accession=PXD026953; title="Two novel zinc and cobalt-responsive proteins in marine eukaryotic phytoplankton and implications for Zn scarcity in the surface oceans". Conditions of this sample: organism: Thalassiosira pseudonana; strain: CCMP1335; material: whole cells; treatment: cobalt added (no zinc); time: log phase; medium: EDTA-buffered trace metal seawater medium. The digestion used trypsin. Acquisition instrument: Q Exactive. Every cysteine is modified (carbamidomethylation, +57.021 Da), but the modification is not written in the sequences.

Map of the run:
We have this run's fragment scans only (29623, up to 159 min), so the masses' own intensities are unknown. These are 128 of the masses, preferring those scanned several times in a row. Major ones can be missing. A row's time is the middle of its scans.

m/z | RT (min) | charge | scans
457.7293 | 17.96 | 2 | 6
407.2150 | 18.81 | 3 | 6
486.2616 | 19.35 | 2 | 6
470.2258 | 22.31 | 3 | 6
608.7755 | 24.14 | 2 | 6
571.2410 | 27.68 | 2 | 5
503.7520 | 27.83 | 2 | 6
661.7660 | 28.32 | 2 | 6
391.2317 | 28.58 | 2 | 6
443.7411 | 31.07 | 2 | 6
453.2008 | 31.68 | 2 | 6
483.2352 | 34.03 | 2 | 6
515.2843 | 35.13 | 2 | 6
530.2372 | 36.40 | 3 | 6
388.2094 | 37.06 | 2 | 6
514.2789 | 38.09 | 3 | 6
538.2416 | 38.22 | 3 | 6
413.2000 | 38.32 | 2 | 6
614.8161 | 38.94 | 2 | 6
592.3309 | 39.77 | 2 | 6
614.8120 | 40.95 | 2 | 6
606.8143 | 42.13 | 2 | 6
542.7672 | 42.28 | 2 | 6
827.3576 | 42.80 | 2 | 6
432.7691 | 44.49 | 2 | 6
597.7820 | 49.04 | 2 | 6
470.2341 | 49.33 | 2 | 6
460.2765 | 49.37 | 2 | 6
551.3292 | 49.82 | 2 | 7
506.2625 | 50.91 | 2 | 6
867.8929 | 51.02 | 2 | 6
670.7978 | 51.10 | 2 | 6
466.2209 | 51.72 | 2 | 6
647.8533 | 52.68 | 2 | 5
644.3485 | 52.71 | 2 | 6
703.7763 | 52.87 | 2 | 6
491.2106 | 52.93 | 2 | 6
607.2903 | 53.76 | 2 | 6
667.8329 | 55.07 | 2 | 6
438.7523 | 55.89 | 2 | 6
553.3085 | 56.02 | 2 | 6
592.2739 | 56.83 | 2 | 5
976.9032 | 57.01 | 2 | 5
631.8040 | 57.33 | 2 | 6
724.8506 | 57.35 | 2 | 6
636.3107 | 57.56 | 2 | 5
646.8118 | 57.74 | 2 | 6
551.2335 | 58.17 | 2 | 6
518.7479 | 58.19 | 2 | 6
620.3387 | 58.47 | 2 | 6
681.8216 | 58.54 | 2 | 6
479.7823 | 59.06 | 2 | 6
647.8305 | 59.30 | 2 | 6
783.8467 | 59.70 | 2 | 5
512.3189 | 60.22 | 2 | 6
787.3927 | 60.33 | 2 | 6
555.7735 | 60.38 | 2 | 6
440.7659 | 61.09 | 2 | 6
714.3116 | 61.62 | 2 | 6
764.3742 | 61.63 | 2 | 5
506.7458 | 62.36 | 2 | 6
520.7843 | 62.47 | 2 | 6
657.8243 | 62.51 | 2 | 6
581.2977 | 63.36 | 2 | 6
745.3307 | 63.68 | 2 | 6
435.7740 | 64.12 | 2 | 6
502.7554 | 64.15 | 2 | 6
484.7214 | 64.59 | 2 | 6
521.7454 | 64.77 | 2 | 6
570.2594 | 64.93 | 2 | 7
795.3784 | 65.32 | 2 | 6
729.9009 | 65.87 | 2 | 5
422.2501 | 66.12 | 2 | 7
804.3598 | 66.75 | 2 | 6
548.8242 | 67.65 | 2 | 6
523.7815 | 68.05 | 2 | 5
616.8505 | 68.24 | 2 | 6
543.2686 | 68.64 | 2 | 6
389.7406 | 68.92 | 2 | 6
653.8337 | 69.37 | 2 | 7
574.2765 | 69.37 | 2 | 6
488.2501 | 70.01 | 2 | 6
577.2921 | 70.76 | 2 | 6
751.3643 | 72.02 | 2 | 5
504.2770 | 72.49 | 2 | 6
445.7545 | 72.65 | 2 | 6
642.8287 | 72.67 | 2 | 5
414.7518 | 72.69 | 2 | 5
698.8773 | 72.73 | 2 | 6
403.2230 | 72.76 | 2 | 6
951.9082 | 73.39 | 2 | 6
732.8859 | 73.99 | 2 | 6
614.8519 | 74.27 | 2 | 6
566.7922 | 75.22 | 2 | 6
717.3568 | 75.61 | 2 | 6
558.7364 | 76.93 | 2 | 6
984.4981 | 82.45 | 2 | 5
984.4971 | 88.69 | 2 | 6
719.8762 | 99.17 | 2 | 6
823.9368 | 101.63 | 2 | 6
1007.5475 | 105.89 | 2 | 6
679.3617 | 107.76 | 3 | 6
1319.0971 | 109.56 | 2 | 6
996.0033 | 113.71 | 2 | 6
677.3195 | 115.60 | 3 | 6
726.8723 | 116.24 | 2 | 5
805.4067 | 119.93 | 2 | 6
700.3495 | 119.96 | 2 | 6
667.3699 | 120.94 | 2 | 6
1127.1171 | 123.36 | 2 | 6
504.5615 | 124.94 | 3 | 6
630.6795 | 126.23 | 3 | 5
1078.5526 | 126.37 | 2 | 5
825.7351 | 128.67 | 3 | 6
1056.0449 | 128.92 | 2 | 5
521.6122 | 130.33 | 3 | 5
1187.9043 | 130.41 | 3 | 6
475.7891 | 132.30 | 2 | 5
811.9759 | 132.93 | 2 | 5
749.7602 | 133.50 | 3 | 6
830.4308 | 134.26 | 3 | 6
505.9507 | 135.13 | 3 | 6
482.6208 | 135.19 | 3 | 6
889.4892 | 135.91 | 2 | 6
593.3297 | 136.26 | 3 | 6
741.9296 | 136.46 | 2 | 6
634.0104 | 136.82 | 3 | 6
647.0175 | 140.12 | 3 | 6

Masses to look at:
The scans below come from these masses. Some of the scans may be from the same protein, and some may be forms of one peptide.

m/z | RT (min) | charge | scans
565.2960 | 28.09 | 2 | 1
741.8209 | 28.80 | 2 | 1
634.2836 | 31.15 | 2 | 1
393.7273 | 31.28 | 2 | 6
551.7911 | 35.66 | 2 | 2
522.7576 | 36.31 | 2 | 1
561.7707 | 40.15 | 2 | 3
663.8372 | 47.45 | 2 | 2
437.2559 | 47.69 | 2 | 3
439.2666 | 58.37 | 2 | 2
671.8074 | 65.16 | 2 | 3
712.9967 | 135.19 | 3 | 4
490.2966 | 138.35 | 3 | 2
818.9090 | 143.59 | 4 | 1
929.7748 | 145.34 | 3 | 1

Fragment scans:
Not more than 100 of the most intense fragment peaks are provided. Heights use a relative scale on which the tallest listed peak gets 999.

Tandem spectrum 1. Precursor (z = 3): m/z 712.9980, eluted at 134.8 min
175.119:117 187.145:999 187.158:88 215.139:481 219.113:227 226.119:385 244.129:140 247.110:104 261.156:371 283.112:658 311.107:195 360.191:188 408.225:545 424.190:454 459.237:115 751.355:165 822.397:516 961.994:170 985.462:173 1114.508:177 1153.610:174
Leading candidate: M[Oxidation]YIQDKVEEYADEVFNK
P(correct): 0.99
From: ferredoxin--NADP(+) reductase (THAPSDRAFT_25892, B8CGL9, Thalassiosira pseudonana)
Peak labels: [(283.112, "a2"), (408.225, "y3"), (822.397, "y7"), (424.190, "b3"), (261.156, "y2"), (311.107, "b2"), (360.191, "b3-CH4SO"), (1114.508, "y9"), (985.462, "y8"), (244.129, "y2-NH3"), (247.110, "b2-CH4SO")]

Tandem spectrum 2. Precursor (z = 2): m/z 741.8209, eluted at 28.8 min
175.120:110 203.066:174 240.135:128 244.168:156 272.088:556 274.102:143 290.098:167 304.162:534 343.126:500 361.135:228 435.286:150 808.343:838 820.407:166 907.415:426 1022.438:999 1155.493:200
Leading candidate: SDSAVDVSSNTDER at M+1
P(correct): 0.99
From: RxLR effector protein (THAPSDRAFT_9752, B8CC70, Thalassiosira pseudonana)
Peak labels: [(1022.438, "y9"), (808.343, "y7"), (272.088, "b3-H2O"), (304.162, "y2"), (343.126, "b4-H2O"), (907.415, "y8"), (361.135, "b4"), (203.066, "b2"), (290.098, "b3"), (274.102, "DSA internal"), (175.120, "y1")]

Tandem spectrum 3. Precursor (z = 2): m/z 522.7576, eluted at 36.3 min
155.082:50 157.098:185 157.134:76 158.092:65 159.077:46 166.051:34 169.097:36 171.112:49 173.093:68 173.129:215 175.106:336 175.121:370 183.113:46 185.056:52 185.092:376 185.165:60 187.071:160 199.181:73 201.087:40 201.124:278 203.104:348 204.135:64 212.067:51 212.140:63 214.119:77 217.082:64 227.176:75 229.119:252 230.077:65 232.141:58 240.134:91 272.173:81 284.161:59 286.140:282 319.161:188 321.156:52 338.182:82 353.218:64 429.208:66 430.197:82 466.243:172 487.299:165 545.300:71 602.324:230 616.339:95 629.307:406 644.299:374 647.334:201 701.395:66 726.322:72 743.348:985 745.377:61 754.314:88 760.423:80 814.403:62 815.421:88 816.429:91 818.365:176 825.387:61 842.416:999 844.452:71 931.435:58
Leading candidate: TTVNYQYR
P(correct): 0.99
From: Mitochondrial carrier protein (THAPSDRAFT_8426, B8C9G2, Thalassiosira pseudonana)
Peak labels: [(842.416, "y6"), (743.348, "y5"), (629.307, "y4"), (185.092, "b2-H2O"), (175.121, "y1"), (203.104, "b2"), (175.106, "a2"), (201.124, "TV internal"), (173.129, "TV-CO internal"), (466.243, "y3"), (338.182, "y2"), (214.119, "VN internal"), (726.322, "y5-NH3"), (158.092, "y1-NH3"), (825.387, "y6-NH3"), (284.161, "b3-H2O"), (321.156, "y2-NH3"), (183.113, "TV-H2O internal")]

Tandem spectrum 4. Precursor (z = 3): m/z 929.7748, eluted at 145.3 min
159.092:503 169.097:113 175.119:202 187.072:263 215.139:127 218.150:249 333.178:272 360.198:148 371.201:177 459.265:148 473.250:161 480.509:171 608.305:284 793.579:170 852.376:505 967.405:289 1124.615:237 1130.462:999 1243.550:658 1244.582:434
Leading candidate: GEAWLFLGVANSDALLYDDEFQDAK
P(correct): 0.90
From: ferredoxin--NADP(+) reductase (THAPSDRAFT_25892, B8CGL9, Thalassiosira pseudonana)
Peak labels: [(1130.462, "y9"), (1243.550, "y10"), (852.376, "y7"), (159.092, "imm W"), (967.405, "y8"), (608.305, "y5"), (333.178, "y3"), (187.072, "b2"), (218.150, "y2")]

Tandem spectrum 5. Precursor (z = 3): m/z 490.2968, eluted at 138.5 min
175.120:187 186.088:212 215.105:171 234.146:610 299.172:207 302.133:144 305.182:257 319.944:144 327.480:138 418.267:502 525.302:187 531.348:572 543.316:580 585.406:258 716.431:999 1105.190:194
Leading candidate: IKVDSPLGQLLASK
P(correct): 0.90
From: NAD(P)-binding domain-containing protein (THAPSDRAFT_21517, B8BVP1, Thalassiosira pseudonana)
Peak labels: [(716.431, "y7"), (234.146, "y2"), (543.316, "b5"), (531.348, "y5"), (418.267, "y4"), (305.182, "y3"), (186.088, "GQ internal"), (299.172, "LGQ internal"), (525.302, "b5-H2O"), (215.105, "VD internal"), (302.133, "VDS internal")]

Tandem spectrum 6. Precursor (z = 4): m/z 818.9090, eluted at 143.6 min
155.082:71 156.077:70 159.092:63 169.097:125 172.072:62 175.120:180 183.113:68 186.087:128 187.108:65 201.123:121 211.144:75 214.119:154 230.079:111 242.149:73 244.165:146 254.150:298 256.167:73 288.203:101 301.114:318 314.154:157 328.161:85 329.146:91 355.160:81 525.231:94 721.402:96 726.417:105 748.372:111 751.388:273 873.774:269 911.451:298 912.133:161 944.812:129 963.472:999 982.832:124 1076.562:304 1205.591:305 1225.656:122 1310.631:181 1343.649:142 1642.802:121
Leading candidate: AAANDVINDQDHALAAIGGIHELPDYNWIR
P(correct): 0.90
From: Uncharacterized protein (THAPSDRAFT_36107, B8C8S2, Thalassiosira pseudonana)
Peak labels: [(963.472, "y7"), (301.114, "AND internal"), (1205.591, "y9"), (1076.562, "y8"), (751.388, "y5"), (175.120, "y1"), (214.119, "b3"), (186.087, "AN internal"), (748.372, "y12-NH3++"), (230.079, "ND internal"), (288.203, "y2"), (525.231, "b6-NH3"), (329.146, "NDV internal"), (328.161, "b4"), (211.144, "LP internal"), (242.149, "AIG internal"), (256.167, "ALA internal"), (159.092, "imm W")]

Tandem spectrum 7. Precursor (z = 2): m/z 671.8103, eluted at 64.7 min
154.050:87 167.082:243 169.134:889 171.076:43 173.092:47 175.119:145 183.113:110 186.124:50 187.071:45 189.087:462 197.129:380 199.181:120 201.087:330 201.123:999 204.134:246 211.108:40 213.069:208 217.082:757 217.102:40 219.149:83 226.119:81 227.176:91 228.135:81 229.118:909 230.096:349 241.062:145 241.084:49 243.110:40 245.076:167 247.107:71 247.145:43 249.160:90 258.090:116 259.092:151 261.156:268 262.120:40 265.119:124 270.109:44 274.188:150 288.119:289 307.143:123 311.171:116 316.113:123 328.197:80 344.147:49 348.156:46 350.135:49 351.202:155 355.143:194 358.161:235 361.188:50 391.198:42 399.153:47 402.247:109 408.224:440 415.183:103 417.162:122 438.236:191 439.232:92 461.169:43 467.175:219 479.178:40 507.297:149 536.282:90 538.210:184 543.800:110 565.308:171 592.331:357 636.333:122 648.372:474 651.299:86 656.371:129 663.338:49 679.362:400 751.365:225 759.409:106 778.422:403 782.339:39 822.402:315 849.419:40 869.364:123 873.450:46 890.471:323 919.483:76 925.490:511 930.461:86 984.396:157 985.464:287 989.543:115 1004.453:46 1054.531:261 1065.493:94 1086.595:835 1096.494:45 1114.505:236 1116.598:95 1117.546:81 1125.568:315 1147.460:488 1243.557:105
Relative to scan 1, the neutral mass is about 794.37 Da lighter. Recurring here: that scan's y2, y3, y7, y8 and y9.
Leading candidate: VEEYADEVFNK
P(correct): 0.99
From: ferredoxin--NADP(+) reductase (THAPSDRAFT_25892, B8CGL9, Thalassiosira pseudonana)
Peak labels: [(201.123, "a2"), (229.118, "b2"), (408.224, "y3"), (822.402, "y7"), (985.464, "y8"), (261.156, "y2"), (1114.505, "y9"), (358.161, "b3"), (751.365, "y6"), (507.297, "y4"), (316.113, "ADE internal"), (636.333, "y5"), (1243.557, "y10"), (415.183, "ADEV internal"), (361.188, "VFN internal"), (344.147, "DEV internal"), (350.135, "YAD internal"), (1096.494, "y9-H2O"), (391.198, "y3-NH3"), (211.108, "b2-H2O"), (479.178, "EYAD internal")]
Likely interfering peptide: SEAEFVNYQVR, charge 2, m/z 671.33; its peaks: y1 175.119, b2 217.082, y2 274.188, b3 288.119, y3 402.247, b4 417.162, y4 565.308, y6 778.422, y7 925.490, y8 1054.531, y9 1125.568

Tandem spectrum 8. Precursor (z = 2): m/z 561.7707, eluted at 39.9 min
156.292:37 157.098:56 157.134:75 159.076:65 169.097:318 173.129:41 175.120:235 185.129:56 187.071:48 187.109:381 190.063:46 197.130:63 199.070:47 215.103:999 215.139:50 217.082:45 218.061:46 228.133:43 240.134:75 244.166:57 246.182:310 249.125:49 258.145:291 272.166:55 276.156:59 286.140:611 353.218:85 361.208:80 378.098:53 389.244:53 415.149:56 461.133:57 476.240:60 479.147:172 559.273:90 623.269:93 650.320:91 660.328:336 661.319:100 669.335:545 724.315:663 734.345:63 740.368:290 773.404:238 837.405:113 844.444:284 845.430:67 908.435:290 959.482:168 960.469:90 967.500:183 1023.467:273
Leading candidate: VDALTM[Oxidation]DDVK
P(correct): 0.99
From: Uncharacterized protein (THAPSDRAFT_36107, B8C8S2, Thalassiosira pseudonana)
Peak labels: [(215.103, "b2"), (724.315, "y6"), (286.140, "b3"), (187.109, "a2"), (246.182, "y2"), (258.145, "a3"), (908.435, "y8"), (844.444, "y8-CH4SO"), (1023.467, "y9"), (773.404, "y7-CH4SO"), (479.147, "TM[Oxidation]DD internal"), (837.405, "y7"), (623.269, "y5"), (559.273, "y5-CH4SO"), (361.208, "y3"), (157.134, "AL-CO internal"), (159.076, "DA-CO internal"), (197.130, "LT-H2O internal"), (476.240, "y4"), (185.129, "AL internal"), (378.098, "M[Oxidation]DD internal"), (215.139, "LT internal"), (187.071, "DA internal")]

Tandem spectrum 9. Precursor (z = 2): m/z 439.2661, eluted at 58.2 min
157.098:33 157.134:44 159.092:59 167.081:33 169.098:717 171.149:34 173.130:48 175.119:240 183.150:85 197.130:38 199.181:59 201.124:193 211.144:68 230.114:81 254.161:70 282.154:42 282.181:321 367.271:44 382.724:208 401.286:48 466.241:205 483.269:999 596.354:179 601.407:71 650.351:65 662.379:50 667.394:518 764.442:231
Leading candidate: LPAIPRPN
P(correct): 0.99
From: 60S ribosomal protein L10A (RPL1, B8C5C3, Thalassiosira pseudonana)
Peak labels: [(483.269, "y4"), (169.098, "PA internal"), (667.394, "y6"), (282.181, "b3"), (764.442, "y7"), (382.724, "y7++"), (466.241, "y4-NH3"), (596.354, "y5"), (183.150, "a2"), (230.114, "y2"), (254.161, "PR internal"), (211.144, "b2")]

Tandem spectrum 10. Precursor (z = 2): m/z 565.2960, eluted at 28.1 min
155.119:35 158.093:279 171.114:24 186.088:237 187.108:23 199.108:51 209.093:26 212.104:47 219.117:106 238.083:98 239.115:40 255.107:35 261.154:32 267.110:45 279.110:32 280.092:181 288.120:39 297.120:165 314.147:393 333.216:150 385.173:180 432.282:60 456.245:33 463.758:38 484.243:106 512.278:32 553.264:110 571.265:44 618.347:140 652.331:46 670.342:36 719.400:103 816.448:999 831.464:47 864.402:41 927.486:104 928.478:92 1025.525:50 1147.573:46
Leading candidate: NAQPTGEVSVK
P(correct): 0.99
From: glutamate synthase (ferredoxin) (THAPSDRAFT_29861, B8CBI7, Thalassiosira pseudonana)
Peak labels: [(816.448, "y8"), (314.147, "b3"), (158.093, "a2"), (186.088, "b2"), (385.173, "PTGE internal"), (297.120, "b3-NH3"), (333.216, "y3"), (618.347, "y6"), (484.243, "PTGEV internal"), (927.486, "y9-NH3"), (719.400, "y7"), (432.282, "y4"), (199.108, "PT internal"), (288.120, "TGE internal"), (171.114, "PT-CO internal"), (187.108, "VS internal")]

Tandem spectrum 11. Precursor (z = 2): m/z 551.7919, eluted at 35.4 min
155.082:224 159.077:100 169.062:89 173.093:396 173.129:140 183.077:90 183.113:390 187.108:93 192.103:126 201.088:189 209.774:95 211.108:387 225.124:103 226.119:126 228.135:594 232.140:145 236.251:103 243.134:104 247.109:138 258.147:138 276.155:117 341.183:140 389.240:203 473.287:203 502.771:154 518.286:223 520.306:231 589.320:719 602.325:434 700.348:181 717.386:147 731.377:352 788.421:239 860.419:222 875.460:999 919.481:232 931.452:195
Leading candidate: LNSAQAELEK
P(correct): 0.99
From: DUF2061 domain-containing protein (THAPSDRAFT_6483, B8C4G0, Thalassiosira pseudonana)
Peak labels: [(875.460, "y8"), (589.320, "y5"), (228.135, "b2"), (173.093, "AE-CO internal"), (211.108, "b2-NH3"), (788.421, "y7"), (518.286, "y4"), (389.240, "y3"), (201.088, "AE internal"), (700.348, "y6-NH3"), (717.386, "y6"), (258.147, "y2-H2O"), (276.155, "y2"), (243.134, "EL internal"), (225.124, "EL-H2O internal"), (159.077, "SA internal"), (183.077, "AE-H2O internal")]

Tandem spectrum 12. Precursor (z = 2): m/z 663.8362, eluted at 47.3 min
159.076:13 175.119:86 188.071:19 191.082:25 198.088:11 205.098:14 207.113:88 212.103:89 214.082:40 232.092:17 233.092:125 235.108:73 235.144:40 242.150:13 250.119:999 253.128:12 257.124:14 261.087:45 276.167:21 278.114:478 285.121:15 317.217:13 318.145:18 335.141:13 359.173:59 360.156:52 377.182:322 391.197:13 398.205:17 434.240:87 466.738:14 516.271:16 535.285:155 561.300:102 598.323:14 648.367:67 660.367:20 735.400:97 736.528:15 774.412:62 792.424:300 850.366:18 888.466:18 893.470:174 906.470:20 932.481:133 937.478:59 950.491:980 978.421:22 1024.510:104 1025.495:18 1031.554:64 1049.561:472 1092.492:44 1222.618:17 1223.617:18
Leading candidate: none found

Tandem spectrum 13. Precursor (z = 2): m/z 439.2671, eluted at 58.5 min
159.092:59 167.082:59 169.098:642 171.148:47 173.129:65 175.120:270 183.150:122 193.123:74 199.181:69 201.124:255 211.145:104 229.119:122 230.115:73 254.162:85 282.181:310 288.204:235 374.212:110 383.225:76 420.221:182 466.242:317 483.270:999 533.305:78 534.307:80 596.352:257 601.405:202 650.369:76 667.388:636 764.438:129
Same precursor as scan 9 and at about the same time. The peaks in common include scan 9's b2, b3, y2, y4, y5, y6 and y7.
Leading candidate: LPAIPRPN
P(correct): 0.99
From: 60S ribosomal protein L10A (RPL1, B8C5C3, Thalassiosira pseudonana)
Peak labels: [(483.270, "y4"), (169.098, "PA internal"), (667.388, "y6"), (466.242, "y4-NH3"), (282.181, "b3"), (596.352, "y5"), (764.438, "y7"), (183.150, "a2"), (374.212, "y7-NH3++"), (211.145, "b2"), (254.162, "PR internal"), (650.369, "y6-NH3"), (230.115, "y2")]

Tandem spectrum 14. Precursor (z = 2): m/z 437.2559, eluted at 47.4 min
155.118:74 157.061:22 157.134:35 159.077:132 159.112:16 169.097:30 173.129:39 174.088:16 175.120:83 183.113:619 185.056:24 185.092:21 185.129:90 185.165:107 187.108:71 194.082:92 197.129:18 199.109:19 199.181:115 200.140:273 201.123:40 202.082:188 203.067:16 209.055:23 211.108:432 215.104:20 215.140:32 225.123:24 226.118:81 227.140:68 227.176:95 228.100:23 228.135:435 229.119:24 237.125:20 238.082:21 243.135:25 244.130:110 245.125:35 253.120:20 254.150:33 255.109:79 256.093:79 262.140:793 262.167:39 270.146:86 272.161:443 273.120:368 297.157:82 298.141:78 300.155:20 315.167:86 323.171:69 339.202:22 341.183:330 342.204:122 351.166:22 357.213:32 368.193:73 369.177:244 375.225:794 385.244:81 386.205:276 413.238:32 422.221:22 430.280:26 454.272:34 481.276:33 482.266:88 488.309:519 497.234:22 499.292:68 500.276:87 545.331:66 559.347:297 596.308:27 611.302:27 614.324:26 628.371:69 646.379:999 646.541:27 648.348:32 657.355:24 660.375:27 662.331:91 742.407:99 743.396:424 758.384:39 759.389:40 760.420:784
Leading candidate: LNSALLDK
P(correct): 0.99
From: 60S ribosomal protein L10A (RPL1, B8C5C3, Thalassiosira pseudonana)
Peak labels: [(646.379, "y6"), (375.225, "y3"), (262.140, "y2"), (760.420, "y7"), (488.309, "y4"), (272.161, "SAL internal"), (228.135, "b2"), (211.108, "b2-NH3"), (743.396, "y7-NH3"), (273.120, "NSA internal"), (559.347, "y5"), (386.205, "b4"), (200.140, "a2"), (369.177, "b4-NH3"), (202.082, "NS internal"), (159.077, "SA internal"), (342.204, "LLD internal"), (199.181, "LL-CO internal"), (244.130, "y2-H2O"), (742.407, "y7-H2O"), (227.176, "LL internal"), (185.129, "AL internal"), (482.266, "b5-NH3"), (315.167, "b3"), (297.157, "b3-H2O"), (385.244, "SALL internal"), (255.109, "NSA-H2O internal"), (298.141, "b3-NH3"), (368.193, "b4-H2O"), (628.371, "y6-H2O"), (499.292, "b5"), (201.123, "LD-CO internal"), (157.134, "AL-CO internal"), (481.276, "b5-H2O"), (254.150, "SAL-H2O internal"), (413.238, "ALLD internal"), (357.213, "y3-H2O"), (229.119, "LD internal"), (174.088, "NS-CO internal")]

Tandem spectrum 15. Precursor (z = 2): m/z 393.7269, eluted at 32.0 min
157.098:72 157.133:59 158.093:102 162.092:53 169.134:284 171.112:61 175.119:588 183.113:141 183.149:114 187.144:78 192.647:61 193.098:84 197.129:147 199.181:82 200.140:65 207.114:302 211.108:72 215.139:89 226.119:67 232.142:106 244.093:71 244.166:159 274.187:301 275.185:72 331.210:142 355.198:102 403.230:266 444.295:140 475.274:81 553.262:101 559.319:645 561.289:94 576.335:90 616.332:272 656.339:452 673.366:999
Leading candidate: INGVEVR
P(correct): 0.75
Other candidates: IGGDAVVR (confidence 0.10)
Peak labels for the first candidate: [(673.366, "y6"), (559.319, "y5"), (175.119, "y1"), (656.339, "y6-NH3"), (274.187, "y2"), (403.230, "y3"), (158.093, "y1-NH3"), (211.108, "b2-NH3"), (157.098, "GV internal"), (200.140, "a2")]

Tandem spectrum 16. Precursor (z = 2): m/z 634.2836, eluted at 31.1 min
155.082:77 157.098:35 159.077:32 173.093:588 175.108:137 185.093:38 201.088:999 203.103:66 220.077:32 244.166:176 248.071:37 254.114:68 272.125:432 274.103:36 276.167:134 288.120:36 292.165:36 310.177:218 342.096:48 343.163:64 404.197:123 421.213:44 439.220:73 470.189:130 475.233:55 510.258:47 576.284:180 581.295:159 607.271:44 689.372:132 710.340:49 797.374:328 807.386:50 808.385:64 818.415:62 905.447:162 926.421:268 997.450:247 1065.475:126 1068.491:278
Leading candidate: TTCSEITACPK
P(correct): 0.99
From: PLC-like phosphodiesterase (THAPSDRAFT_21757, B8BXT7, Thalassiosira pseudonana)
Peak labels: [(576.284, "y5"), (244.166, "y2"), (905.447, "y8"), (175.108, "a2"), (689.372, "y6"), (1065.475, "y9"), (404.197, "y3"), (203.103, "b2"), (818.415, "y7"), (475.233, "y4"), (185.093, "b2-H2O")]

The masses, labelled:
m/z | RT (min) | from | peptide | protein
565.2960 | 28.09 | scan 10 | NAQPTGEVSVK | glutamate synthase (ferredoxin) (B8CBI7)
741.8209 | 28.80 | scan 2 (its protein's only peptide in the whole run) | SDSAVDVSSNTDER at M+1 | RxLR effector protein (B8CC70) (rests on one peptide)
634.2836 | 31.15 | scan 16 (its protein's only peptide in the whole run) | TTCSEITACPK | PLC-like phosphodiesterase (B8BXT7) (rests on one peptide)
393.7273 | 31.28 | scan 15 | INGVEVR (uncertain) | -
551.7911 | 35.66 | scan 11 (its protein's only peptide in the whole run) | LNSAQAELEK | DUF2061 domain-containing protein (B8C4G0) (rests on one peptide)
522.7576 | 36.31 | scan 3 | TTVNYQYR | Mitochondrial carrier protein (B8C9G2)
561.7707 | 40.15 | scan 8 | VDALTM[Oxidation]DDVK | Uncharacterized protein (B8C8S2)
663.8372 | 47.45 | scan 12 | unknown | -
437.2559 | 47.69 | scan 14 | LNSALLDK | RPL1
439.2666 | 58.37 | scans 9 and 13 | LPAIPRPN | RPL1
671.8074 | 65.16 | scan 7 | VEEYADEVFNK | ferredoxin--NADP(+) reductase (B8CGL9)
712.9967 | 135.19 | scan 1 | M[Oxidation]YIQDKVEEYADEVFNK | ferredoxin--NADP(+) reductase (B8CGL9)
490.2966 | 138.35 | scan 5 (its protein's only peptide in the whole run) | IKVDSPLGQLLASK | NAD(P)-binding domain-containing protein (B8BVP1) (rests on one peptide)
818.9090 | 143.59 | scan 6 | AAANDVINDQDHALAAIGGIHELPDYNWIR | Uncharacterized protein (B8C8S2)
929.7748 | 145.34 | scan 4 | GEAWLFLGVANSDALLYDDEFQDAK | ferredoxin--NADP(+) reductase (B8CGL9)

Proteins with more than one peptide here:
- Scans 1, 4 and 7: 3 peptides of ferredoxin--NADP(+) reductase (THAPSDRAFT_25892, B8CGL9, Thalassiosira pseudonana). These scans cover residues 222-246 and 271-287 of its 339 residues.
- Scans 6 and 8: 2 peptides of Uncharacterized protein (THAPSDRAFT_36107, B8C8S2, Thalassiosira pseudonana). These scans cover residues 61-100 of its 108 residues.
- Scans 9, 13 and 14: 2 peptides of 60S ribosomal protein L10A (RPL1, B8C5C3, Thalassiosira pseudonana). These scans cover residues 5-12 and 67-74 of its 230 residues.